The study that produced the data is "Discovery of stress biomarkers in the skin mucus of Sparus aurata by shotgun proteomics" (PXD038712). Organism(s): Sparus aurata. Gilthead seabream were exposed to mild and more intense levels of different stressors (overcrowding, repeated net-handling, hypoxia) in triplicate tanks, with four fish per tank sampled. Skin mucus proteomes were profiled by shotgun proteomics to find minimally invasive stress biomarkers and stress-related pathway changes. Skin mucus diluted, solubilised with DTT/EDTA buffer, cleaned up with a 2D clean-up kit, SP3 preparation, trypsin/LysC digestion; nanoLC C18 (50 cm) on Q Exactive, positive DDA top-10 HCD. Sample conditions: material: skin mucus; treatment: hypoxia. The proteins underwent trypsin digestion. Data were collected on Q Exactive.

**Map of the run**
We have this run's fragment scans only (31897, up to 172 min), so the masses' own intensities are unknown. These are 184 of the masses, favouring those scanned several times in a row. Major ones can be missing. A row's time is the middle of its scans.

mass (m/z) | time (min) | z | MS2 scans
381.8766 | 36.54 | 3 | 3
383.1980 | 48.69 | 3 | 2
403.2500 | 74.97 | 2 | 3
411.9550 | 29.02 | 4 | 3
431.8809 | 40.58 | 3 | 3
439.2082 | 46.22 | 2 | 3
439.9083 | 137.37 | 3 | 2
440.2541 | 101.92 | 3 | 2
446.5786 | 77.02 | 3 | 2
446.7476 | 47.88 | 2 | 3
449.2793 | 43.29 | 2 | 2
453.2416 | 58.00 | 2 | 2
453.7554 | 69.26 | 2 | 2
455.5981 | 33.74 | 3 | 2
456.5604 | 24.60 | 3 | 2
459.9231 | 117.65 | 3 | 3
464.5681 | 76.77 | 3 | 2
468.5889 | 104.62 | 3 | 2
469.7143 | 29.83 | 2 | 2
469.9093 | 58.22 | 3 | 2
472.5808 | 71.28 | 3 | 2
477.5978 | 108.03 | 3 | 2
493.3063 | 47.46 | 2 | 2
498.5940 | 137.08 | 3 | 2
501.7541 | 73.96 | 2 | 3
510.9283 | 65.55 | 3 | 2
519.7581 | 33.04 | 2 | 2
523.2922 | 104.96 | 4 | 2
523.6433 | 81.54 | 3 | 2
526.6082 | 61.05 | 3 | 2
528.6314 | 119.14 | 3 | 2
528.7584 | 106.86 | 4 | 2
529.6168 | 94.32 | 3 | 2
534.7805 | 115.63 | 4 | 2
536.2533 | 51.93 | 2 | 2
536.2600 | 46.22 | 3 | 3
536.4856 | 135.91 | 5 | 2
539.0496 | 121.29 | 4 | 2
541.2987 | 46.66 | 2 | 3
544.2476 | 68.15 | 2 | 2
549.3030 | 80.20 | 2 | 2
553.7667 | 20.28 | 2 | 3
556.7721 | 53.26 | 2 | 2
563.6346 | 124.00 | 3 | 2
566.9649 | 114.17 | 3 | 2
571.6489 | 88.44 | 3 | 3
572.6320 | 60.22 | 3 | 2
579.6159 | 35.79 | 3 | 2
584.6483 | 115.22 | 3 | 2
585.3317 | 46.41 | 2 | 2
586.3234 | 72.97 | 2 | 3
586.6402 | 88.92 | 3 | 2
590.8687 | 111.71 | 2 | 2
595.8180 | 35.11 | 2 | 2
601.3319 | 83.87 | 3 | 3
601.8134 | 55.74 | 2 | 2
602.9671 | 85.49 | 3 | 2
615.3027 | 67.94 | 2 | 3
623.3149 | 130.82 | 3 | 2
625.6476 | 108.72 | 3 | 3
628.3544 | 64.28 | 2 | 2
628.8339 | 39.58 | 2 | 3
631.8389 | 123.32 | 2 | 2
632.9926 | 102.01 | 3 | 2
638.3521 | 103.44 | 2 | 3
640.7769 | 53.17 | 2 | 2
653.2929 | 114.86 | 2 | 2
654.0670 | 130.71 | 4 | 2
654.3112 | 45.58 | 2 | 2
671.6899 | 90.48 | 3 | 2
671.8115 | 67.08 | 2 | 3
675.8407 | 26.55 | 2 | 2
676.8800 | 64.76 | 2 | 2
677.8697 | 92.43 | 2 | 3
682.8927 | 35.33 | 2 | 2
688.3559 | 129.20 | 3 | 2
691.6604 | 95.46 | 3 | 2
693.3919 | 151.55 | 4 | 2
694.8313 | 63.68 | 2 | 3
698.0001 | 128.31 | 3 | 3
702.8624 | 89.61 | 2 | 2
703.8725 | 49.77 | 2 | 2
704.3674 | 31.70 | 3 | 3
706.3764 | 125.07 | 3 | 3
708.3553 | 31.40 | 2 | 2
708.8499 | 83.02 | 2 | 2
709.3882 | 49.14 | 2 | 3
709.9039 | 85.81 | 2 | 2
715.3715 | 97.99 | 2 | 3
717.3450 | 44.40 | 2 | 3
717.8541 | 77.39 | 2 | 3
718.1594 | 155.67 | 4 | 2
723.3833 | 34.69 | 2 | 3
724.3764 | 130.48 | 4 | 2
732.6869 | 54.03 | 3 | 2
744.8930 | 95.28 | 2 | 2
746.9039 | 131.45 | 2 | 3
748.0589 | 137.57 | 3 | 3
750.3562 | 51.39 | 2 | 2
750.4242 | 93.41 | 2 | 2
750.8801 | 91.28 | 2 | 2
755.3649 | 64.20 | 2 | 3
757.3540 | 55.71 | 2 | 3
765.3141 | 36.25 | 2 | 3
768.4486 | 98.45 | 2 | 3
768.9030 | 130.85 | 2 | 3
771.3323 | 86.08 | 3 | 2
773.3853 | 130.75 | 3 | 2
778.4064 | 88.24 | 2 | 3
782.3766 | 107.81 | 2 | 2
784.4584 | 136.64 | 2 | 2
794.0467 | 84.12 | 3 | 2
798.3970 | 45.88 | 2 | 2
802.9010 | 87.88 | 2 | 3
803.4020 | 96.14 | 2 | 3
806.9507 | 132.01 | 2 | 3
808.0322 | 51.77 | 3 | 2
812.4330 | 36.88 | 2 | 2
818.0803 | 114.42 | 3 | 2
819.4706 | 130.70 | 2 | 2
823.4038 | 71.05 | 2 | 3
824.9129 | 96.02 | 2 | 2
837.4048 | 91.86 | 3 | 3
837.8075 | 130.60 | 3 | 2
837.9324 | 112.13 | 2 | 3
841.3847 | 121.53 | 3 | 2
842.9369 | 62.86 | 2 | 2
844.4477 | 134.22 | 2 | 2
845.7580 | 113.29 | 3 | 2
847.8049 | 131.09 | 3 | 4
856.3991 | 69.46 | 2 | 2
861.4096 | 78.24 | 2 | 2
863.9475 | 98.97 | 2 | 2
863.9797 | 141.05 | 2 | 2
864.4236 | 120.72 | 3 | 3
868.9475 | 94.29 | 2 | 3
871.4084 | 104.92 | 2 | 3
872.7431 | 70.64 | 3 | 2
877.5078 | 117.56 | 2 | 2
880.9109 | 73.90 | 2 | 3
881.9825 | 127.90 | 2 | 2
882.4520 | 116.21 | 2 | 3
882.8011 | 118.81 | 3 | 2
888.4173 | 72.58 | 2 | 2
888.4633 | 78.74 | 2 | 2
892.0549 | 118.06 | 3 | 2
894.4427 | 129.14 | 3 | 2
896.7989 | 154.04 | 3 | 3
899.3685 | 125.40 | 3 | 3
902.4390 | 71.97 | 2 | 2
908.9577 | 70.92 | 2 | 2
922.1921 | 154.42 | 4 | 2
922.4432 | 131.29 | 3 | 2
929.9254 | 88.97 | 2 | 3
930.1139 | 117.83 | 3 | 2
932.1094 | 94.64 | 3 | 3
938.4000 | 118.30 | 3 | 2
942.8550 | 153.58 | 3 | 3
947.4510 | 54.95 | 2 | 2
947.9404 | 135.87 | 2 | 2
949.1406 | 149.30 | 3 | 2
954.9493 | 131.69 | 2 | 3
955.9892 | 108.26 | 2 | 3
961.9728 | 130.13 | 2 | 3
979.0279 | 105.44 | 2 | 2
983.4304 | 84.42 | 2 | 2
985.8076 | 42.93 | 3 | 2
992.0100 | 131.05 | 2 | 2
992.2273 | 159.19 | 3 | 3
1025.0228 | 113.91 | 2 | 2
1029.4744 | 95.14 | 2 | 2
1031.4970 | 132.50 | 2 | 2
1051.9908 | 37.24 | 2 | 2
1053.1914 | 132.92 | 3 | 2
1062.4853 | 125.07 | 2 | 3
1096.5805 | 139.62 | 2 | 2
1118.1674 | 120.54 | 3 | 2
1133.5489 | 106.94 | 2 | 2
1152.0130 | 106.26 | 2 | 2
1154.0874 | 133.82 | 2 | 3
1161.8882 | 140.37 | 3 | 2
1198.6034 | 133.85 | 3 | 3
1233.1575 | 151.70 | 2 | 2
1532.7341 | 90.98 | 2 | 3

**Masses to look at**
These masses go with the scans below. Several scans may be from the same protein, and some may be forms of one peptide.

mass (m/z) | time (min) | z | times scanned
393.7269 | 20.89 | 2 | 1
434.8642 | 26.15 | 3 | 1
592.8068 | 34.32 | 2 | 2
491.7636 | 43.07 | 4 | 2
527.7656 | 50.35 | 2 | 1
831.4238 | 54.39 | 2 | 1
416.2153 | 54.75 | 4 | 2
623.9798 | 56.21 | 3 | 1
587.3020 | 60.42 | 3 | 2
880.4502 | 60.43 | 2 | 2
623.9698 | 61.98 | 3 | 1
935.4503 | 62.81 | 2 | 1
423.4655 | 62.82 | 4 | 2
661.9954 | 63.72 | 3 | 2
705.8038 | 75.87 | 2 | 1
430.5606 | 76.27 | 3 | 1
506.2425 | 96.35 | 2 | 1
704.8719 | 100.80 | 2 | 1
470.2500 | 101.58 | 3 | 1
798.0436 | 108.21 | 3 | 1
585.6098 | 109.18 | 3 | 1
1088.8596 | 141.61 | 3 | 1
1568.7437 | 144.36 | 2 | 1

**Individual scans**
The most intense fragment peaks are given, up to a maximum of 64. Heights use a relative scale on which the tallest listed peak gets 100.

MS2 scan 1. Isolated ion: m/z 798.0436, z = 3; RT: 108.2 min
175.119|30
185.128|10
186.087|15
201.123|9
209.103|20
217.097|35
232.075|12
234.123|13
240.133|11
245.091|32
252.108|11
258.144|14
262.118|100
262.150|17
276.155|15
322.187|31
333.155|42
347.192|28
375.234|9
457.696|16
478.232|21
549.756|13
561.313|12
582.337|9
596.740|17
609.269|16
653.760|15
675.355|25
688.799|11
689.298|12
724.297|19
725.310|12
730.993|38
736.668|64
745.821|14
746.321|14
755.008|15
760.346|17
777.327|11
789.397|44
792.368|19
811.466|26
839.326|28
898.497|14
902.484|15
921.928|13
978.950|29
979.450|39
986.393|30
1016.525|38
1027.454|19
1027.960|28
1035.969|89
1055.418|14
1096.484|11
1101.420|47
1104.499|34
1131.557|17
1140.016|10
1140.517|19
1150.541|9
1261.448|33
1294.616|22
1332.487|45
Annotation: 175.12: y1 +R | 262.15: y2 +S | 375.23: y3 +L | 561.31: y4 +W | 675.36: y5 +N | 789.40: y6 +N | 902.48: y7 +L | 1016.53: y8 +N | 1131.56: y9 +D | 1294.62: y10 +Y | 921.93: y14^2 | 978.95: y15^2 +N | 1035.97: y16^2 +N | 1104.50: y17^2 +H | 736.67: y17^3 | 1140.02: y18^2 +A | 760.35: y18^3 | 185.13: b2 +IA | 322.19: b3 +H | 549.76: b9^2 | 688.80: b11^2 +YD | 745.82: b12^2 +N | 1027.45: y16-NH3^2 | 792.37: p-NH3^3 | 689.30: b11^2 M+1 | 746.32: b12^2 M+1 | 979.45: y15^2 M+1 | 1027.96: y16-NH3^2 M+1 | 1140.52: y18^2 M+1
Peptide call: IAHNNYRNDYDNLNNWLSR
Estimated confidence: 99%
Alternative assignments: -
Source protein: Periplakin (PPL, A0A671V0I1)
Apparently also in the isolation window: FNAC(+57.02)DFDDMMAEK, charge 2, m/z 797.30; its peaks: 262.12: b2 | 276.16: y2 | 333.16: b3 | 347.19: y3 | 478.23: y4 | 609.27: y5 | 724.30: y6 | 839.33: y7 | 986.39: y8 | 1101.42: y9 | 1261.45: y10 | 1332.49: y11

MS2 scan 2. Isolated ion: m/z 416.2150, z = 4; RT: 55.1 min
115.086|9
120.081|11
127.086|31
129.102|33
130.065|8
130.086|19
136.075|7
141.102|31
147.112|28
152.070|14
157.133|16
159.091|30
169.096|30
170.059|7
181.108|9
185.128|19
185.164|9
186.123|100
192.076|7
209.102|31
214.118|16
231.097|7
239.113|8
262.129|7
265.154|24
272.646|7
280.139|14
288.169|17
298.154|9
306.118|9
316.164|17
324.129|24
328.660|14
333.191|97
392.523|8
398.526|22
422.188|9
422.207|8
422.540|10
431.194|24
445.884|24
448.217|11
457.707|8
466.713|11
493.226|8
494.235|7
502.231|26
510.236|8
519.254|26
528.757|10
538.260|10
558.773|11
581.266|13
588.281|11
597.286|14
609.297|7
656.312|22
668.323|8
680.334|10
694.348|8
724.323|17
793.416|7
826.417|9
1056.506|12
Annotation: 147.11: y1 +K | 333.19: y2 +W | 448.22: y3 +D | 519.25: y4 +A | 656.31: y5 +H | 328.66: y5^2 | 826.42: y7 +AV | 1056.51: y9 +TE | 528.76: y9^2 | 597.29: y10^2 +H | 398.53: y10^3 | 422.21: y11^3 +A | 668.32: y12^2 +A | 445.88: y12^3 | 214.12: b2 +NV | 129.10: y1-H2O | 130.09: y1-NH3 | 316.16: y2-NH3 | 431.19: y3-NH3 | 502.23: y4-NH3 | 588.28: y10-H2O^2 | 186.12: a2 | 157.13: int(IA-CO) | 181.11: int(AH-CO) | 185.13: int(IA) | 209.10: int(AH) | 231.10: int(TE) | 239.11: int(HT) | 280.14: int(AAH) | 324.13: int(HAD) | 159.09: imm. W | 422.54: y11^3 M+1
Peptide call: NVIAAHTEAVHADWK
Estimated confidence: 99%
Alternative assignments: -
Source protein: Periplakin (PPL, A0A671V0I1)

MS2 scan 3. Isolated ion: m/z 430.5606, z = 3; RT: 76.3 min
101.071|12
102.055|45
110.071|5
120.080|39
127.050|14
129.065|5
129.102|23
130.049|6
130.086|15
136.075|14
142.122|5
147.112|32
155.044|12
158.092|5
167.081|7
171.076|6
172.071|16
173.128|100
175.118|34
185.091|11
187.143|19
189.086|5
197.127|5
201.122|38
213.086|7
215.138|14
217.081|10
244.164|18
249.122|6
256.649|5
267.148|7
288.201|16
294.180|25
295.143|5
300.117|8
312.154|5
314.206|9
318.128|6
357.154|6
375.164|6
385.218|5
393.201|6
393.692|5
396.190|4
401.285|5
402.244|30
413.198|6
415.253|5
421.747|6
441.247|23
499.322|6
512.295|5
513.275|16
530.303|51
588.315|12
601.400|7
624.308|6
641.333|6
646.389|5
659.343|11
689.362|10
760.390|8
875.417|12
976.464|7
Annotation: 175.12: y1 +R | 288.20: y2 +L | 402.24: y3 +N | 530.30: y4 +Q | 659.34: y5 +E | 760.39: y6 +T | 875.42: y7 +D | 976.46: y8 +T | 201.12: b2 +SL | 314.21: b3 +I | 415.25: b4 +T | 158.09: y1-NH3 | 385.22: y3-NH3 | 512.30: y4-H2O | 513.28: y4-NH3 | 641.33: y5-H2O | 173.13: a2 | 300.12: int(TDT-H2O) | 318.13: int(TDT) | 101.07: imm. Q | 102.06: imm. E
Peptide call: SLITDTEQNLR
Estimated confidence: 99%
Alternative assignments: -
Source protein: Periplakin (PPL, A0A671V0I1)

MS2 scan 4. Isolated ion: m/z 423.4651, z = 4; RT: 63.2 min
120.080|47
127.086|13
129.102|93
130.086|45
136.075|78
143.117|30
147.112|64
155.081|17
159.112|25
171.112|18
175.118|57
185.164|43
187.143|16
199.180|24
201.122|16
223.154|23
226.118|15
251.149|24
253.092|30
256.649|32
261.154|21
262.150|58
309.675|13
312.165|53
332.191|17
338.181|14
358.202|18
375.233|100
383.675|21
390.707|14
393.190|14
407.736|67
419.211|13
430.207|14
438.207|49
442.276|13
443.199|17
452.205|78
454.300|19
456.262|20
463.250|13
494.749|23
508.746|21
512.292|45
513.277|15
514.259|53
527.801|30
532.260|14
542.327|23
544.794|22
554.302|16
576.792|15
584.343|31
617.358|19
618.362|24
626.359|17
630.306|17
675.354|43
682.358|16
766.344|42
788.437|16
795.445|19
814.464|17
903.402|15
Annotation: 175.12: y1 +R | 262.15: y2 +S | 375.23: y3 +L | 512.29: y4 +H | 256.65: y4^2 | 675.35: y5 +Y | 338.18: y5^2 | 788.44: y6 +I | 463.25: y7^2 +H | 514.26: b4 | 766.34: b6 +HD | 383.68: b6^2 | 903.40: b7 +H | 452.21: b7^2 | 508.75: b8^2 +I | 358.20: y3-NH3 | 127.09: b2-NH3^2 | 443.20: b7-H2O^2 | 419.21: p-NH3^4 | 136.08: imm. Y
Peptide call: LREDHDHIYHLSR
Estimated confidence: 99%
Alternative assignments: -
Source protein: Periplakin (PPL, A0A671V0I1)

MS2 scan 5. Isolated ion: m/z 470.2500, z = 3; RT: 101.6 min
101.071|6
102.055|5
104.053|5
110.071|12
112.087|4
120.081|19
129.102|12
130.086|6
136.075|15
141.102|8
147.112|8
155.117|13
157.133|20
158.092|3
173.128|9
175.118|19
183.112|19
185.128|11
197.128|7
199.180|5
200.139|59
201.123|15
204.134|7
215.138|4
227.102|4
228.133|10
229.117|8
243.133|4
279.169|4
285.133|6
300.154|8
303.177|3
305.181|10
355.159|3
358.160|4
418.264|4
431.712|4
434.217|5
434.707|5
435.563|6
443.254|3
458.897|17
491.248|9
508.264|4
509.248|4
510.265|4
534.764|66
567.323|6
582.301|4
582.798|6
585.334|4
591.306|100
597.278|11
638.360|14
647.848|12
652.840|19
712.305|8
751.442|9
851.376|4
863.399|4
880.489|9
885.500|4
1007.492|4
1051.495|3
Annotation: 175.12: y1 +R | 303.18: y2 +Q | 434.22: y3 +M | 597.28: y4 +Y | 712.31: y5 +D | 434.71: y6^2 +R | 491.25: y7^2 +L | 534.76: y8^2 +S | 591.31: y9^2 +L | 647.85: y10^2 +L | 228.13: b2 +NL | 158.09: y1-NH3 | 851.38: y6-NH3 | 1051.50: y8-NH3 | 582.30: y9-H2O^2 | 582.80: y9-NH3^2 | 200.14: a2 | 173.13: int(LS-CO) | 183.11: int(LS-H2O) | 201.12: int(LS) | 101.07: imm. Q | 104.05: imm. M | 112.09: imm. R-NH3 | 136.08: imm. Y
Peptide call: NLLSLRDYMQR
Estimated confidence: 99%
Alternative assignments: -
Source protein: Periplakin (PPL, A0A671V0I1)

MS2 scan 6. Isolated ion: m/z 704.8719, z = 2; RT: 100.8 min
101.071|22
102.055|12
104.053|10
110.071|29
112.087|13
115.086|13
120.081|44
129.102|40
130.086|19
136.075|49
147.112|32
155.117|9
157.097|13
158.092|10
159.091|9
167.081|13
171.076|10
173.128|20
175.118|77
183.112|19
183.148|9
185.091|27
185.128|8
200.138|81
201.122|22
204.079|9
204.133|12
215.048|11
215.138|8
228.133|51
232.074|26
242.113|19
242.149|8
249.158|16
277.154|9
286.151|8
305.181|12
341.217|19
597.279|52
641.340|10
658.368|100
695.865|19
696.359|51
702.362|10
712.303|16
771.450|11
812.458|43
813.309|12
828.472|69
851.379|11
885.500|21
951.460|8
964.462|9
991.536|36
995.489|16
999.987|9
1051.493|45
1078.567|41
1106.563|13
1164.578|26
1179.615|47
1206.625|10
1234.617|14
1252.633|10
The same neutral mass as scan 5, at another charge. Recurring here: that scan's b2, y1, y4 and y5.
Annotation: 175.12: y1 +R | 597.28: y4 +YMQ | 712.30: y5 +D | 228.13: b2 +NL | 341.22: b3 +L | 812.46: b7 | 1106.56: b9 +YM | 1234.62: b10 +Q | 158.09: y1-NH3 | 286.15: y2-NH3 | 851.38: y6-NH3 | 964.46: y7-NH3 | 1051.49: y8-NH3 | 1164.58: y9-NH3 | 200.14: a2 | 1206.63: a10 | 695.87: p-H2O^2 | 696.36: p-NH3^2 | 101.07: imm. Q | 104.05: imm. M | 112.09: imm. R-NH3 | 136.08: imm. Y
Peptide call: NLLSLRDYMQR
Estimated confidence: 99%
Alternative assignments: -
Source protein: Periplakin (PPL, A0A671V0I1)
Apparently also in the isolation window: AC(+57.02)TSYGIPC(+57.02)ILR, charge 2, m/z 705.85; its peaks: 232.07: b2 | 658.37: y5 | 771.45: y6 | 828.47: y7 | 991.54: y8 | 1078.57: y9 | 1179.62: y10

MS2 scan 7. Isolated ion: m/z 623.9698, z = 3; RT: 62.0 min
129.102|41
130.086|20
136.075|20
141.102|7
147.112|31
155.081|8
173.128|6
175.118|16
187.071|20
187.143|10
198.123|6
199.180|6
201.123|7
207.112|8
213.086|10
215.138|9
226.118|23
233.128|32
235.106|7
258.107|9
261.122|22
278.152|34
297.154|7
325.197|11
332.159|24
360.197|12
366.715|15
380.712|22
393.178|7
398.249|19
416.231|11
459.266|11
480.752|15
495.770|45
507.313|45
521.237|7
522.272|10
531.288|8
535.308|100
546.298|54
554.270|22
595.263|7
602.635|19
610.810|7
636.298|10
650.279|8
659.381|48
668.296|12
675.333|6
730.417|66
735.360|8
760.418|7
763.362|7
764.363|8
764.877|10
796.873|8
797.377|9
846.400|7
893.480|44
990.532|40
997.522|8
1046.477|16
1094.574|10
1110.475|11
Annotation: 147.11: y1 +K | 278.15: y2 +M | 393.18: y3 +D | 521.24: y4 +Q | 261.12: y4^2 | 650.28: y5 +E | 763.36: y6 +I | 1110.48: y9 +AEM(+15.99) | 668.30: y11^2 +PQ | 398.25: b3 +RLQ | 535.31: b4 +H | 760.42: b6 +PQ | 380.71: b6^2 | 416.23: b7^2 +A | 480.75: b8^2 +E | 554.27: b9^2 +M(+15.99) | 610.81: b10^2 +I | 675.33: b11^2 +E | 796.87: b13^2 +QD | 129.10: y1-H2O | 130.09: y1-NH3 | 846.40: y7-CH4SO | 1046.48: y9-CH4SO | 636.30: y11-CH4SO^2 | 507.31: a4 | 602.64: p-CH4SO^3 | 297.15: int(PQA) | 797.38: b13^2 M+1
Peptide call: RLQHPQAEM(+15.99)IEQDMK
Estimated confidence: 99%
Alternative assignments: -
Source protein: Periplakin (PPL, A0A671V0I1)

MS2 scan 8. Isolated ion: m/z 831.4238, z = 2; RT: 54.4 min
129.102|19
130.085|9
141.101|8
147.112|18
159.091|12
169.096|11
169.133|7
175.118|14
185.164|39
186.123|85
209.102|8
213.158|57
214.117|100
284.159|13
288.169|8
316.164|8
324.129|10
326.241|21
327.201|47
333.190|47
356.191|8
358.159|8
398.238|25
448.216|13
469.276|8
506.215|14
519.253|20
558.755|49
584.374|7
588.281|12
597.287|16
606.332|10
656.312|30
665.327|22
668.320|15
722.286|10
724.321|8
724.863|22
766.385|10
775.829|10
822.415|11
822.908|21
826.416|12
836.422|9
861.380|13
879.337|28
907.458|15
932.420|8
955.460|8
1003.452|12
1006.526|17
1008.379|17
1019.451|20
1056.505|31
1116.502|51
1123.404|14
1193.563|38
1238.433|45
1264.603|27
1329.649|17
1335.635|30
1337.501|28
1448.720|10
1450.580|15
The same neutral mass as scan 2, in a different charge state. Shared peaks include that scan's y2, y3, y4, y5, y7, y9, y10^2 and y12^2.
Annotation: 147.11: y1 +K | 333.19: y2 +W | 448.22: y3 +D | 519.25: y4 +A | 656.31: y5 +H | 826.42: y7 +AV | 955.46: y8 +E | 1056.51: y9 +T | 1193.56: y10 +H | 597.29: y10^2 | 1264.60: y11 +A | 1335.64: y12 +A | 668.32: y12^2 | 1448.72: y13 +I | 724.86: y13^2 | 214.12: b2 +NV | 327.20: b3 +I | 398.24: b4 +A | 469.28: b5 +A | 606.33: b6 +H | 836.42: b8 +TE | 907.46: b9 +A | 1006.53: b10 +V | 1329.65: b13 +HAD | 665.33: b13^2 | 129.10: y1-H2O | 130.09: y1-NH3 | 316.16: y2-NH3 | 588.28: y10-H2O^2 | 186.12: a2 | 822.42: p-H2O^2 | 822.91: p-NH3^2 | 185.16: int(VI-CO) | 209.10: int(AH) | 213.16: int(VI) | 324.13: int(HAD) | 159.09: imm. W
Peptide call: NVIAAHTEAVHADWK
Estimated confidence: 99%
Alternative assignments: -
Source protein: Periplakin (PPL, A0A671V0I1)

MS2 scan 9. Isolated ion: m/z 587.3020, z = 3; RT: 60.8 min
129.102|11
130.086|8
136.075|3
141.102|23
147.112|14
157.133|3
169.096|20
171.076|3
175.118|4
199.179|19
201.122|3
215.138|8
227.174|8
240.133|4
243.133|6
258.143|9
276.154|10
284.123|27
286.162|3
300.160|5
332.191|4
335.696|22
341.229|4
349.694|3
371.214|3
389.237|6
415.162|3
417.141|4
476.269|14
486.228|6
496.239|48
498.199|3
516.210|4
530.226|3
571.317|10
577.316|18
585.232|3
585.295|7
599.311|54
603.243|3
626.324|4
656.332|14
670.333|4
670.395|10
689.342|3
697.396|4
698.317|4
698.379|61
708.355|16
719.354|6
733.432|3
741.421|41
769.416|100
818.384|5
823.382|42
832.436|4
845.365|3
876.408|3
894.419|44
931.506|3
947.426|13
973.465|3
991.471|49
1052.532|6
Annotation: 147.11: y1 +K | 276.15: y2 +E | 389.24: y3 +L | 476.27: y4 +S | 577.32: y5 +T | 708.36: y6 +M | 823.38: y7 +D | 894.42: y8 +A | 991.47: y9 +P | 496.24: y9^2 | 341.23: b3 +LAR | 599.31: b5 +EE | 300.16: b5^2 | 698.38: b6 +V | 349.69: b6^2 | 769.42: b7 +A | 1052.53: b10 +PAD | 129.10: y1-H2O | 130.09: y1-NH3 | 258.14: y2-H2O | 876.41: y8-H2O | 973.47: y9-H2O | 157.13: a2 | 571.32: a5 | 741.42: a7 | 141.10: int(AP-CO) | 169.10: int(AP) | 201.12: int(SL) | 215.14: int(LE-CO) | 240.13: int(APA) | 243.13: int(LE) | 284.12: int(PAD) | 415.16: int(PADM) | 486.23: int(AREE) | 516.21: int(PADMT) | 603.24: int(PADMTS)
Peptide call: LAREEVAPADMTSLEK
Estimated confidence: 99%
Alternative assignments: -
Source protein: Periplakin (PPL, A0A671V0I1)

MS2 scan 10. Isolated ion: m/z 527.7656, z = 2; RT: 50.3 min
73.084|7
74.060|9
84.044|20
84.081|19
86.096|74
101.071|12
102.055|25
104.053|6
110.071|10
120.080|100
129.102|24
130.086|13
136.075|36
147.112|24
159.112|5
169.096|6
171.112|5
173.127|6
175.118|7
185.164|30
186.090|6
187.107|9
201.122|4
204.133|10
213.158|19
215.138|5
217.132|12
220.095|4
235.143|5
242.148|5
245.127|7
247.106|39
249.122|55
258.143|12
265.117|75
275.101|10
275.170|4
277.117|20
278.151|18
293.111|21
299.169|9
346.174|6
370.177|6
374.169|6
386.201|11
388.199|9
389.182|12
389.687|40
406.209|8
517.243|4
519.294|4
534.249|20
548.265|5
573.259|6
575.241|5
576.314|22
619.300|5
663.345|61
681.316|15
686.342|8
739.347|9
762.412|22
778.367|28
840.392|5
Annotation: 147.11: y1 +K | 278.15: y2 +M | 406.21: y3 +Q | 519.29: y4 +L | 576.31: y5 +G | 663.35: y6 +S | 762.41: y7 +V | 293.11: b2 +EY | 129.10: y1-H2O | 130.09: y1-NH3 | 388.20: y3-H2O | 389.18: y3-NH3 | 275.10: b2-H2O | 374.17: b3-H2O | 102.06: a1 | 265.12: a2 | 258.14: int(SGL) | 299.17: int(GLQ) | 386.20: int(SGLQ) | 84.04: imm. E-H2O | 84.08: imm. K-NH3 | 86.10: imm. L/I | 101.07: imm. Q | 104.05: imm. M | 136.08: imm. Y
Peptide call: EYVSGLQMK
Estimated confidence: 99%
Alternative assignments: -
Source protein: Periplakin (PPL, A0A671V0I1)

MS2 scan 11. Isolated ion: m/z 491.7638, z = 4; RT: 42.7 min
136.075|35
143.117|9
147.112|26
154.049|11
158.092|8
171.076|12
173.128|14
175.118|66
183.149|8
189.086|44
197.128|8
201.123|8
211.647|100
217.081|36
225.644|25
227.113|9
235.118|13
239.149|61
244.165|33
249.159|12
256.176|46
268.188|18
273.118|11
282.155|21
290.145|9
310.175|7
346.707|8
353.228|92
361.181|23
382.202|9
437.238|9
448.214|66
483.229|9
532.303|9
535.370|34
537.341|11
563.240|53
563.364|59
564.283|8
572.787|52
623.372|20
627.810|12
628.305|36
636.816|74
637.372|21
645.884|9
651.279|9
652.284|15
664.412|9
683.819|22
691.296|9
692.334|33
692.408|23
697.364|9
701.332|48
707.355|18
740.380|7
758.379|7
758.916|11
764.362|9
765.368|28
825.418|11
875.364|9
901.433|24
Annotation: 175.12: y1 +R | 290.15: y2 +D | 361.18: y3 +A | 448.21: y4 +S | 563.24: y5 +D | 691.30: y6 +Q | 901.43: y8 +PL | 572.79: y10^2 +SR | 636.82: y11^2 +Q | 701.33: y12^2 +E | 256.18: b2 +VR | 353.23: b3 +P | 225.64: b4^2 +P | 563.36: b5 +L | 692.41: b6 +E | 346.71: b6^2 | 532.30: b9^2 +QSR | 637.37: b11^2 +PL | 758.92: b13^2 +QD | 158.09: y1-NH3 | 273.12: y2-NH3 | 627.81: y11-H2O^2 | 628.31: y11-NH3^2 | 692.33: y12-H2O^2 | 239.15: b2-NH3 | 535.37: a5 | 664.41: a6 | 437.24: int(PPLE)
Peptide call: VRPPLEQSRPLQDSADR
Estimated confidence: 99%
Alternative assignments: -
Source protein: Periplakin (PPL, A0A671V0I1)

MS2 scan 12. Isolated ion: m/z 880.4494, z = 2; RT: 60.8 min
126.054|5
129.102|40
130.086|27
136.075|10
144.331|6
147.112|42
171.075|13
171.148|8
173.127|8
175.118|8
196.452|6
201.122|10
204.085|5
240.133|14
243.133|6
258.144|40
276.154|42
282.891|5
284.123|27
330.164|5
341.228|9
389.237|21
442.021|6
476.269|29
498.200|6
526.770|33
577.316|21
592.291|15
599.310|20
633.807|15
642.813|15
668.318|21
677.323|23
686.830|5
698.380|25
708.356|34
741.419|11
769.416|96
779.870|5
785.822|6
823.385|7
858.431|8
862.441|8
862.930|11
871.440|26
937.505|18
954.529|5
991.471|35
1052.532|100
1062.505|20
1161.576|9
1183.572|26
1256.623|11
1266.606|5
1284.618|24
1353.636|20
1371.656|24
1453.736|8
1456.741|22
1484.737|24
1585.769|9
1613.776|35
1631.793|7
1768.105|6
The same neutral mass as scan 9, in a different charge state and at about the same time. The peaks in common include that scan's y1, y2, y3, y4, y5, y6, y7 and y9.
Annotation: 147.11: y1 +K | 276.15: y2 +E | 389.24: y3 +L | 476.27: y4 +S | 577.32: y5 +T | 708.36: y6 +M | 823.39: y7 +D | 991.47: y9 +PA | 1062.51: y10 +A | 1161.58: y11 +V | 341.23: b3 +LAR | 599.31: b5 +EE | 698.38: b6 +V | 769.42: b7 +A | 937.51: b9 +PA | 1052.53: b10 +D | 526.77: b10^2 | 1183.57: b11 +M | 592.29: b11^2 | 1284.62: b12 +T | 642.81: b12^2 | 1371.66: b13 +S | 1484.74: b14 +L | 1613.78: b15 +E | 129.10: y1-H2O | 130.09: y1-NH3 | 258.14: y2-H2O | 779.87: y14-NH3^2 | 1266.61: b12-H2O | 633.81: b12-H2O^2 | 1353.64: b13-H2O | 677.32: b13-H2O^2 | 741.42: a7 | 1256.62: a12 | 1456.74: a14 | 871.44: p-H2O^2 | 173.13: int(SL-CO) | 201.12: int(SL) | 240.13: int(APA) | 243.13: int(LE) | 284.12: int(PAD) | 330.16: int(SLE)
Peptide call: LAREEVAPADMTSLEK
Estimated confidence: 99%
Alternative assignments: -
Source protein: Periplakin (PPL, A0A671V0I1)

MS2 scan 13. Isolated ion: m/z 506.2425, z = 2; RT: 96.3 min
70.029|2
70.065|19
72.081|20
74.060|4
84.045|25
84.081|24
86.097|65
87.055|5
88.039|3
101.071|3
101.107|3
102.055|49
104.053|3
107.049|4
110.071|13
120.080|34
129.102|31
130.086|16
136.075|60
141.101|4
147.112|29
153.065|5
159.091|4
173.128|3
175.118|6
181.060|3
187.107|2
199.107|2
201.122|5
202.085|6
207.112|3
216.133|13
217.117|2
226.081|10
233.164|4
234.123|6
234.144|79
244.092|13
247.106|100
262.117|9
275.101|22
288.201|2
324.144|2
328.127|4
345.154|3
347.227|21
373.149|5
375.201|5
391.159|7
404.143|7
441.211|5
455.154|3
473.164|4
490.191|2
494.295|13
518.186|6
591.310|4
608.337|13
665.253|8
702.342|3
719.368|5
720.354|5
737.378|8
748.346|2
Annotation: 147.11: y1 +K | 234.14: y2 +S | 347.23: y3 +I | 494.30: y4 +F | 608.34: y5 +N | 737.38: y6 +E | 275.10: b2 +(-17.03)-QY | 404.14: b3 +E | 518.19: b4 +N | 665.25: b5 +F | 129.10: y1-H2O | 130.09: y1-NH3 | 216.13: y2-H2O | 217.12: y2-NH3 | 591.31: y5-NH3 | 719.37: y6-H2O | 720.35: y6-NH3 | 84.05: a1 | 247.11: a2 | 490.19: a4 | 173.13: int(IS-CO) | 201.12: int(IS) | 226.08: int(EN-H2O) | 234.12: int(NF-CO) | 244.09: int(EN) | 262.12: int(NF) | 373.15: int(ENF-H2O) | 375.20: int(NFI) | 391.16: int(ENF) | 84.08: imm. K-NH3 | 86.10: imm. L/I | 87.06: imm. N | 101.07: imm. Q | 101.11: imm. K | 102.06: imm. E | 120.08: imm. F | 136.08: imm. Y
Peptide call: (-17.03)-QYENFISK
Estimated confidence: 99%
Alternative assignments: -
Source protein: Periplakin (PPL, A0A671V0I1)

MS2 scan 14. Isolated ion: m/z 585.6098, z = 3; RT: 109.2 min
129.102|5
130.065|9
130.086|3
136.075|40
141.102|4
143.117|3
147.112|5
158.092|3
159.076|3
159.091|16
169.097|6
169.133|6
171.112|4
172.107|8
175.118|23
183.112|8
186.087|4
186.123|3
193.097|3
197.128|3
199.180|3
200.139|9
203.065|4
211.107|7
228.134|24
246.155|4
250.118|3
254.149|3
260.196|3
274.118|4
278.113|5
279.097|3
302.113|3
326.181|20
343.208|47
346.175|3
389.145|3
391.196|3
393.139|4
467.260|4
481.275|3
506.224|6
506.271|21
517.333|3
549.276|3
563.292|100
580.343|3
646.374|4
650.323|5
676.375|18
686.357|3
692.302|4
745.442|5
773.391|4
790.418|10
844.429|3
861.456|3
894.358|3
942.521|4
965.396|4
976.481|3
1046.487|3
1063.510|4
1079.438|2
Annotation: 175.12: y1 +R | 246.16: y2 +A | 343.21: y3 +P | 172.11: y3^2 | 506.27: y4 +Y | 563.29: y5 +G | 676.38: y6 +L | 790.42: y7 +N | 861.46: y8 +A | 976.48: y9 +D | 1063.51: y10 +S | 228.13: b2 +LN | 391.20: b3 +Y | 506.22: b4 +D | 692.30: b5 +W | 894.36: b7 +SD | 965.40: b8 +A | 1079.44: b9 +N | 158.09: y1-NH3 | 326.18: y3-NH3 | 773.39: y7-NH3 | 844.43: y8-NH3 | 1046.49: y10-NH3 | 211.11: b2-NH3 | 200.14: a2 | 141.10: int(PA-CO) | 143.12: int(LG-CO) | 169.10: int(PA) | 171.11: int(LG) | 186.09: int(AN) | 203.07: int(SD) | 250.12: int(NY-CO) | 274.12: int(WS) | 278.11: int(NY) | 279.10: int(YD) | 302.11: int(DW) | 389.15: int(DWS) | 393.14: int(NYD) | 136.08: imm. Y | 159.09: imm. W
Peptide call: LNYDWSDANLGYPAR
Estimated confidence: 99%
Alternative assignments: -
Source protein: Periplakin (PPL, A0A671V0I1)

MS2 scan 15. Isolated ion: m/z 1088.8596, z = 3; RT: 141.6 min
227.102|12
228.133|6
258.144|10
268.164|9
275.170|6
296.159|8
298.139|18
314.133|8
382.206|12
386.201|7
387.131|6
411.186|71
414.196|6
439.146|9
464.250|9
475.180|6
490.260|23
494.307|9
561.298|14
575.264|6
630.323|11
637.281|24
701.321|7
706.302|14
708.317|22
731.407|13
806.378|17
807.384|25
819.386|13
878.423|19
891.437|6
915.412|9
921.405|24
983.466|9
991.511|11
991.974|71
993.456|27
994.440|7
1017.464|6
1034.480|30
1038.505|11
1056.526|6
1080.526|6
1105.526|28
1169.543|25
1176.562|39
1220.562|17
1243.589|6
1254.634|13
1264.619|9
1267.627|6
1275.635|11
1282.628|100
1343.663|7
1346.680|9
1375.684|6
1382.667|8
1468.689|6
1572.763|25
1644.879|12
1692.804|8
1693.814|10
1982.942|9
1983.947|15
Annotation: 275.17: y2 +QK | 490.26: y4 +SQ | 806.38: y7 +NMA | 921.41: y8 +D | 1105.53: y10 +IA | 1176.56: y11 +A | 1275.64: y12 +V | 1346.68: y13 +A | 1572.76: y15 +PE | 1982.94: y19 | 991.97: y19^2 | 464.25: b4 | 561.30: b5 +P | 731.41: b7 +AV | 891.44: b8 +C(+57.02) | 1038.51: b9 +F | 1169.54: b10 +M | 1282.63: b11 +I | 1692.80: b15 | 1080.53: b20^2 | 258.14: y2-NH3 | 386.20: y3-NH3 | 983.47: y19-NH3^2 | 1264.62: b11-H2O | 1254.63: a11 | 227.10: int(PE) | 268.16: int(PAV) | 296.16: int(PPT) | 298.14: int(PEA) | 314.13: int(PTD) | 411.19: int(PPTD) | 414.20: int(IADN) | 439.15: int(C(+57.02)FM) | 575.26: int(PAVC(+57.02)F) | 637.28: int(PPTDPE) | 706.30: int(PAVC(+57.02)FM) | 1693.81: b15 M+1 | 1983.95: y19 M+1
Peptide call: KYTAPAVC(+57.02)FMIPPTDPEAVAIADNMASQQK
Estimated confidence: 95%
Alternative assignments: -
Source protein: Periplakin (PPL, A0A671V0I1)

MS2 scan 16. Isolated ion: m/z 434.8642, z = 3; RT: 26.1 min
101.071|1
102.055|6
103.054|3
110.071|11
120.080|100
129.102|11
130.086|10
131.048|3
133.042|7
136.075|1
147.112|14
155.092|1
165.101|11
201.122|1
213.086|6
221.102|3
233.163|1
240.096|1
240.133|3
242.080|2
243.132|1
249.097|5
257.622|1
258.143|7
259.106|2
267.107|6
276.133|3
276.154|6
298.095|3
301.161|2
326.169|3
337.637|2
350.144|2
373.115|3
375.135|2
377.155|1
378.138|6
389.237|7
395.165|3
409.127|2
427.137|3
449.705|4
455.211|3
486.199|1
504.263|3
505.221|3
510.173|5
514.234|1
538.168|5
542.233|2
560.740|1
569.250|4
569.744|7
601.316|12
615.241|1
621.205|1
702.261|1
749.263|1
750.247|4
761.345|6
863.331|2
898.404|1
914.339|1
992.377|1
Annotation: 147.11: y1 +K | 276.15: y2 +E | 389.24: y3 +I | 504.26: y4 +D | 601.32: y5 +P | 301.16: y5^2 | 761.35: y6 +C(+57.02) | 898.40: y7 +H | 449.71: y7^2 | 276.13: b2 +FQ | 542.23: b4 +EH | 702.26: b5 +C(+57.02) | 914.34: b7 +PD | 129.10: y1-H2O | 130.09: y1-NH3 | 258.14: y2-H2O | 505.22: y8-H2O^2 | 569.25: y9-H2O^2 | 569.74: y9-NH3^2 | 259.11: b2-NH3 | 213.09: int(PD) | 243.13: int(IE) | 249.10: int(EH-H2O) | 267.11: int(EH) | 298.10: int(HC(+57.02)) | 326.17: int(PDI) | 373.12: int(C(+57.02)PD) | 377.16: int(QEH-H2O) | 395.17: int(QEH) | 409.13: int(EHC(+57.02)-H2O) | 427.14: int(EHC(+57.02)) | 455.21: int(PDIE) | 486.20: int(C(+57.02)PDI) | 510.17: int(HC(+57.02)PD) | 101.07: imm. Q | 102.06: imm. E | 110.07: imm. H | 120.08: imm. F | 133.04: imm. C(cam)
Peptide call: FQEHC(+57.02)PDIEK
Estimated confidence: 99%
Alternative assignments: -
Source protein: Periplakin (PPL, A0A671V0I1)

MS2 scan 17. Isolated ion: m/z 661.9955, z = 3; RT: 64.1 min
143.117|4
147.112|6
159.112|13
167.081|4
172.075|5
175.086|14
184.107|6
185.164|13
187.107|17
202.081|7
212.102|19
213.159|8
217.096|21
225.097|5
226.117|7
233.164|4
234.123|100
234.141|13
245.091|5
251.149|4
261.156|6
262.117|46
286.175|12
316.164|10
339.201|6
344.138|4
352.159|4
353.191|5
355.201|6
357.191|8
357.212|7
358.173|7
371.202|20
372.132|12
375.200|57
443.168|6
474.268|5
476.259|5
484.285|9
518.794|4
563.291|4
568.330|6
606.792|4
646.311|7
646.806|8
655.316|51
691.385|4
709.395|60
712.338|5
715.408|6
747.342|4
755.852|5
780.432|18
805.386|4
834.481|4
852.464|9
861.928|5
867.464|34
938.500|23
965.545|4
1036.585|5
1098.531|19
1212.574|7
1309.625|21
Annotation: 147.11: y1 +K | 234.14: y2 +S | 371.20: y3 +H | 484.29: y4 +L | 709.40: y6 +PQ | 355.20: y6^2 | 780.43: y7 +A | 867.46: y8 +S | 938.50: y9 +A | 1098.53: y10 +C(+57.02) | 1212.57: y11 +N | 606.79: y11^2 | 1309.63: y12 +P | 655.32: y12^2 | 712.34: y13^2 +N | 755.85: y14^2 +S | 805.39: y15^2 +V | 861.93: y16^2 +L | 262.12: b2 +NF | 375.20: b3 +L | 474.27: b4 +V | 353.19: y3-H2O | 691.39: y6-H2O | 646.31: y12-H2O^2 | 646.81: y12-NH3^2 | 747.34: y14-NH3^2 | 245.09: b2-NH3 | 357.19: b3-H2O | 358.17: b3-NH3 | 234.12: a2 | 159.11: int(VS-CO) | 184.11: int(NP-CO) | 185.16: int(LV-CO) | 187.11: int(VS) | 202.08: int(SN) | 212.10: int(NP) | 213.16: int(LV) | 225.10: int(HS) | 226.12: int(PQ) | 233.16: int(FL-CO) | 251.15: int(LH) | 261.16: int(FL) | 339.20: int(PQL) | 372.13: int(PNC(+57.02)) | 443.17: int(PNC(+57.02)A) | 476.26: int(PQLH) | 563.29: int(PQLHS)
Peptide call: NFLVSNPNC(+57.02)ASAPQLHSK
Estimated confidence: 99%
Alternative assignments: -
Source protein: Periplakin (PPL, A0A671V0I1)

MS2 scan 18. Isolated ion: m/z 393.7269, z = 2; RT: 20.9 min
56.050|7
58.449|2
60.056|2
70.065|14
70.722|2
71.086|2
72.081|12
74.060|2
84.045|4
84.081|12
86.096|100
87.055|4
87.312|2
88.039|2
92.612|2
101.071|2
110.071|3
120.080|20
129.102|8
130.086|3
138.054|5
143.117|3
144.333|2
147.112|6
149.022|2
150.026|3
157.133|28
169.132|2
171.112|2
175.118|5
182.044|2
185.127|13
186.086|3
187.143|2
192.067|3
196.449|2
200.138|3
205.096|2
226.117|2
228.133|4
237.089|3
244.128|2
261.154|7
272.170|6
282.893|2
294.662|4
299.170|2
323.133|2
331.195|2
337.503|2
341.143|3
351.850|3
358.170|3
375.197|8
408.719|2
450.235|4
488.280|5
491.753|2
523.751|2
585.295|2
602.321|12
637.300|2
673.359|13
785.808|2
Annotation: 147.11: y1 +K | 261.15: y2 +N | 375.20: y3 +N | 488.28: y4 +L | 602.32: y5 +N | 673.36: y6 +A | 185.13: b2 +LA | 299.17: b3 +N | 129.10: y1-H2O | 130.09: y1-NH3 | 244.13: y2-NH3 | 358.17: y3-NH3 | 585.30: y5-NH3 | 157.13: a2 | 186.09: int(AN) | 200.14: int(NL-CO) | 228.13: int(NL) | 84.08: imm. K-NH3 | 86.10: imm. L/I | 87.06: imm. N
Peptide call: LANLNNK
Estimated confidence: 99%
Alternative assignments: -
Source protein: Periplakin (PPL, A0A671V0I1)

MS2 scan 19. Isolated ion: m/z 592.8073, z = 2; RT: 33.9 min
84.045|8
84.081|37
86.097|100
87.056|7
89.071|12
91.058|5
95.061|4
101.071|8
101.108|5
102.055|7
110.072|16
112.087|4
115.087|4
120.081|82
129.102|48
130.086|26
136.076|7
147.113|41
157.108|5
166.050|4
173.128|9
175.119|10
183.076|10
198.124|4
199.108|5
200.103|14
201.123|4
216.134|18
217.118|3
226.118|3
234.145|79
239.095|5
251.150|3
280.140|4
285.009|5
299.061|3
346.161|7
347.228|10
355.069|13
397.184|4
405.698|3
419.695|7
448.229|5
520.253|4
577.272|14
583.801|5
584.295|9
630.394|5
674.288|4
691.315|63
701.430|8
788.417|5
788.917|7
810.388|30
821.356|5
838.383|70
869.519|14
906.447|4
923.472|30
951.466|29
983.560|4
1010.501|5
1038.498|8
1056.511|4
Relative to scan 13, the neutral mass is about 173.13 Da heavier. The peaks in common include scan 13's y1, y2 and y3. Shifted by that mass: scan 13's b2 to 448.23 (b3 here), b3 to 577.27 (b4 here), b4 to 691.32 (b5 here), b5 to 838.38 (b6 here).
Annotation: 147.11: y1 +K | 234.15: y2 +S | 347.23: y3 +I | 448.23: b3 +RQY | 577.27: b4 +E | 691.32: b5 +N | 346.16: b5^2 | 838.38: b6 +F | 419.70: b6^2 | 951.47: b7 +I | 1038.50: b8 +S | 129.10: y1-H2O | 130.09: y1-NH3 | 216.13: y2-H2O | 217.12: y2-NH3 | 1010.50: y8-H2O | 674.29: b5-NH3 | 821.36: b6-NH3 | 810.39: a6 | 923.47: a7 | 583.80: p-H2O^2 | 584.30: p-NH3^2 | 173.13: int(IS-CO) | 201.12: int(IS) | 84.05: imm. E-H2O | 84.08: imm. K-NH3 | 86.10: imm. L/I | 87.06: imm. N | 101.07: imm. Q | 101.11: imm. K | 102.06: imm. E | 112.09: imm. R-NH3 | 120.08: imm. F | 136.08: imm. Y
Peptide call: RQYENFISK
Estimated confidence: 99%
Alternative assignments: -
Source protein: Periplakin (PPL, A0A671V0I1)

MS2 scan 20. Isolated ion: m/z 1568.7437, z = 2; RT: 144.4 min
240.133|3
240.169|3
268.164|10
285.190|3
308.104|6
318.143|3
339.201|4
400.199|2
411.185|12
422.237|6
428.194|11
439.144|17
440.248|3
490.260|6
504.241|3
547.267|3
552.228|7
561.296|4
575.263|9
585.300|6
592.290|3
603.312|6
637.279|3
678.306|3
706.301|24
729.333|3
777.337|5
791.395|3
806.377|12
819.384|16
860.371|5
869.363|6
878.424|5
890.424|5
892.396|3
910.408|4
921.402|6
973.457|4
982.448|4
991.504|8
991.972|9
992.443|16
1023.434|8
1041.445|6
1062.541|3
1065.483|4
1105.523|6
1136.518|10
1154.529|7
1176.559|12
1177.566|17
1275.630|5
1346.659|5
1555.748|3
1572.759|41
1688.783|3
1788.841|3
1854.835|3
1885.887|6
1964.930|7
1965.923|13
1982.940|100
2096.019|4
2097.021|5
Compared with scan 15, this peptide measures about 128.08 Da lighter. The peaks in common include that scan's y8, y10, y11, y12, y13, y15, y19 and y19^2. Shifted by that mass: scan 15's b7 to 603.31 (b6 here), b9 to 910.41 (b8 here), b10 to 1041.45 (b9 here), b11 to 1154.53 (b10 here).
Annotation: 490.26: y4 | 561.30: y5 +A | 806.38: y7 +NM | 921.40: y8 +D | 992.44: y9 +A | 1105.52: y10 +I | 1176.56: y11 +A | 1275.63: y12 +V | 1346.66: y13 +A | 1572.76: y15 +PE | 1788.84: y17 +TD | 1885.89: y18 +P | 1982.94: y19 +P | 991.97: y19^2 | 2096.02: y20 +I | 504.24: b5 | 603.31: b6 +V | 910.41: b8 +C(+57.02)F | 1041.45: b9 +M | 1154.53: b10 +I | 1964.93: y19-H2O | 1965.92: y19-NH3 | 318.14: b3-H2O | 585.30: b6-H2O | 892.40: b8-H2O | 1023.43: b9-H2O | 1136.52: b10-H2O | 240.13: int(APA) | 268.16: int(PAV) | 308.10: int(C(+57.02)F) | 339.20: int(APAV) | 411.19: int(PPTD) | 428.19: int(PAVC(+57.02)) | 439.14: int(C(+57.02)FM) | 552.23: int(C(+57.02)FMI) | 575.26: int(PAVC(+57.02)F) | 637.28: int(PPTDPE) | 706.30: int(PAVC(+57.02)FM) | 2097.02: y20 M+1
Peptide call: YTAPAVC(+57.02)FMIPPTDPEAVAIADNMASQQK
Estimated confidence: 99%
Alternative assignments: -
Source protein: Periplakin (PPL, A0A671V0I1)

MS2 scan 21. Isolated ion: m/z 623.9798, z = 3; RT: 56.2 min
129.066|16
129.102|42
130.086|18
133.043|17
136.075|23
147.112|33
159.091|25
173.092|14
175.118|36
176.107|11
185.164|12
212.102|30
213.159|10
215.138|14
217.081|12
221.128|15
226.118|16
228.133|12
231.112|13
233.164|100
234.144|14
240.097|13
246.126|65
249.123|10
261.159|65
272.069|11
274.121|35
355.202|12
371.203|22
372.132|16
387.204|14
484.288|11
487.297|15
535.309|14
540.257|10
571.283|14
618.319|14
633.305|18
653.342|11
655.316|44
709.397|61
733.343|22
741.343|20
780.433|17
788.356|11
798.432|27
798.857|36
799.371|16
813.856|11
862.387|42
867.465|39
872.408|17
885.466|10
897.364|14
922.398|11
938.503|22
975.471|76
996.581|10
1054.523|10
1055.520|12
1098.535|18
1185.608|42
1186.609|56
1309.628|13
Relative to scan 17, the neutral mass is about 114.05 Da lighter. Recurring here: that scan's y6, y6^2, y7, y8, y9, y10, y12 and y12^2. Moved by the same mass: scan 17's b3 to 261.16 (b2 here).
Annotation: 147.11: y1 +K | 234.14: y2 +S | 371.20: y3 +H | 484.29: y4 +L | 709.40: y6 +PQ | 355.20: y6^2 | 780.43: y7 +A | 867.47: y8 +S | 938.50: y9 +A | 1098.54: y10 +C(+57.02) | 1309.63: y12 +PN | 655.32: y12^2 | 261.16: b2 +FL | 129.10: y1-H2O | 130.09: y1-NH3 | 233.16: a2 | 372.13: int(PNC(+57.02)) | 133.04: imm. C(cam)
Peptide call: FLVSNPNC(+57.02)ASAPQLHSK
Estimated confidence: 99%
Alternative assignments: -
Source protein: Periplakin (PPL, A0A671V0I1)

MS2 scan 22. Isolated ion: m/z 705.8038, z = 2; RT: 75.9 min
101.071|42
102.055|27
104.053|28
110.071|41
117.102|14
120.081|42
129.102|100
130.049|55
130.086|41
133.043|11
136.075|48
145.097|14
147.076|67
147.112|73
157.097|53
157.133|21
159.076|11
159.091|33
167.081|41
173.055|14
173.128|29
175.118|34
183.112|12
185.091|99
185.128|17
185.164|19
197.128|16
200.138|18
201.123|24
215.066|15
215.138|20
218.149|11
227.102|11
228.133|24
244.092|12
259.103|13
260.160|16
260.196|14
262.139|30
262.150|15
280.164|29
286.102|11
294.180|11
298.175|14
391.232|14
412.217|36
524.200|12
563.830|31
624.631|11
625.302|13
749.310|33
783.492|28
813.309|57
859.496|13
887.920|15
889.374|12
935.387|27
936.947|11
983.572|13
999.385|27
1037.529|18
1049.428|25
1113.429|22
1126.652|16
Annotation: 147.11: y1 +K | 262.14: y2 +D | 524.20: y4 +M(+15.99)D | 813.31: y7 +GTM | 999.39: y8 +W | 1113.43: y9 +N | 185.09: b2 +PS | 298.18: b3 +I | 412.22: b4 +N | 129.10: y1-H2O | 130.09: y1-NH3 | 749.31: y7-CH4SO | 935.39: y8-CH4SO | 1049.43: y9-CH4SO | 167.08: b2-H2O | 280.16: b3-H2O | 157.10: a2 | 104.05: imm. M | 159.09: imm. W
Peptide call: PSINWGTMM(+15.99)DDK
Estimated confidence: 95%
Alternative assignments: -
Source protein: Periplakin (PPL, A0A671V0I1)

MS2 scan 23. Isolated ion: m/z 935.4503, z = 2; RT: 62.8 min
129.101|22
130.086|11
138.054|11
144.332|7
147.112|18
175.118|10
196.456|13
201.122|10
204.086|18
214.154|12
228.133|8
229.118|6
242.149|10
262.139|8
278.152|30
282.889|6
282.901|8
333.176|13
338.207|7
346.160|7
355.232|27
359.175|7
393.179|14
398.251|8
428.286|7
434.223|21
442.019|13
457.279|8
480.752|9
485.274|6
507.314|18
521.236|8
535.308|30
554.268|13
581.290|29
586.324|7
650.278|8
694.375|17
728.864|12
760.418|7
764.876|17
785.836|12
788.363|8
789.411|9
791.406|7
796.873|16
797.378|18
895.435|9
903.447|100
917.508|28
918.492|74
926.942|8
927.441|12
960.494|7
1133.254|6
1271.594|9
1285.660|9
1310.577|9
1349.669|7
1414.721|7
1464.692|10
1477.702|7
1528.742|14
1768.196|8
The same neutral mass as scan 7, in a different charge state. Shared peaks include that scan's b8^2, b9^2, b13^2, y1, y2, y3, y4 and y5.
Annotation: 147.11: y1 +K | 278.15: y2 +M | 393.18: y3 +D | 521.24: y4 +Q | 650.28: y5 +E | 398.25: b3 +RLQ | 535.31: b4 +H | 760.42: b6 +PQ | 960.49: b8 +AE | 480.75: b8^2 | 554.27: b9^2 +M(+15.99) | 1349.67: b11 +IE | 1477.70: b12 +Q | 796.87: b13^2 +D | 129.10: y1-H2O | 130.09: y1-NH3 | 1271.59: y11-CH4SO | 1285.66: b11-CH4SO | 1528.74: b13-CH4SO | 788.36: b13-NH3^2 | 507.31: a4 | 903.45: p-CH4SO^2 | 797.38: b13^2 M+1
Peptide call: RLQHPQAEM(+15.99)IEQDMK
Estimated confidence: 99%
Alternative assignments: -
Source protein: Periplakin (PPL, A0A671V0I1)

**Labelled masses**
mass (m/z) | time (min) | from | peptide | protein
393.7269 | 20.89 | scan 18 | LANLNNK | PPL
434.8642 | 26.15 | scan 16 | FQEHC(+57.02)PDIEK | PPL
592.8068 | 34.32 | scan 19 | RQYENFISK | PPL
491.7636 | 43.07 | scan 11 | VRPPLEQSRPLQDSADR | PPL
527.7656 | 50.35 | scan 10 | EYVSGLQMK | PPL
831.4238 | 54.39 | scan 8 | NVIAAHTEAVHADWK | PPL
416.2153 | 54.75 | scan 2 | NVIAAHTEAVHADWK | PPL
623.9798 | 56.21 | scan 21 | FLVSNPNC(+57.02)ASAPQLHSK | PPL
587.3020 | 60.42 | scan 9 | LAREEVAPADMTSLEK | PPL
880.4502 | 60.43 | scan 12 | LAREEVAPADMTSLEK | PPL
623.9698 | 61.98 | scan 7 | RLQHPQAEM(+15.99)IEQDMK | PPL
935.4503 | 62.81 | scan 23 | RLQHPQAEM(+15.99)IEQDMK | PPL
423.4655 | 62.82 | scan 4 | LREDHDHIYHLSR | PPL
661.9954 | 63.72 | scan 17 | NFLVSNPNC(+57.02)ASAPQLHSK | PPL
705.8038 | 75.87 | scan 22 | PSINWGTMM(+15.99)DDK | PPL
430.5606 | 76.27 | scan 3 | SLITDTEQNLR | PPL
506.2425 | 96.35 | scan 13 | (-17.03)-QYENFISK | PPL
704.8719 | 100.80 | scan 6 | NLLSLRDYMQR | PPL
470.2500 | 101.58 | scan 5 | NLLSLRDYMQR | PPL
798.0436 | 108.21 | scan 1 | IAHNNYRNDYDNLNNWLSR | PPL
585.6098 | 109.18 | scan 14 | LNYDWSDANLGYPAR | PPL
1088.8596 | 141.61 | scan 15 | KYTAPAVC(+57.02)FMIPPTDPEAVAIADNMASQQK | PPL
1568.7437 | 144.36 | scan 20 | YTAPAVC(+57.02)FMIPPTDPEAVAIADNMASQQK | PPL

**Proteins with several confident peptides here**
- Scans 1, 2, 3, 4, 5, 6, 7, 8, 9, 10, 11, 12, 13, 14, 15, 16, 17, 18, 19, 20, 21, 22 and 23: 19 peptides of Periplakin (PPL, A0A671V0I1). These scans cover residues 90-104, 113-125, 130-148, 185-193, 207-217, 233-247, 249-257, 285-299, 438-467, 529-545, 572-589, 635-650, 667-677, 690-699 and 730-748 of its 1758 residues.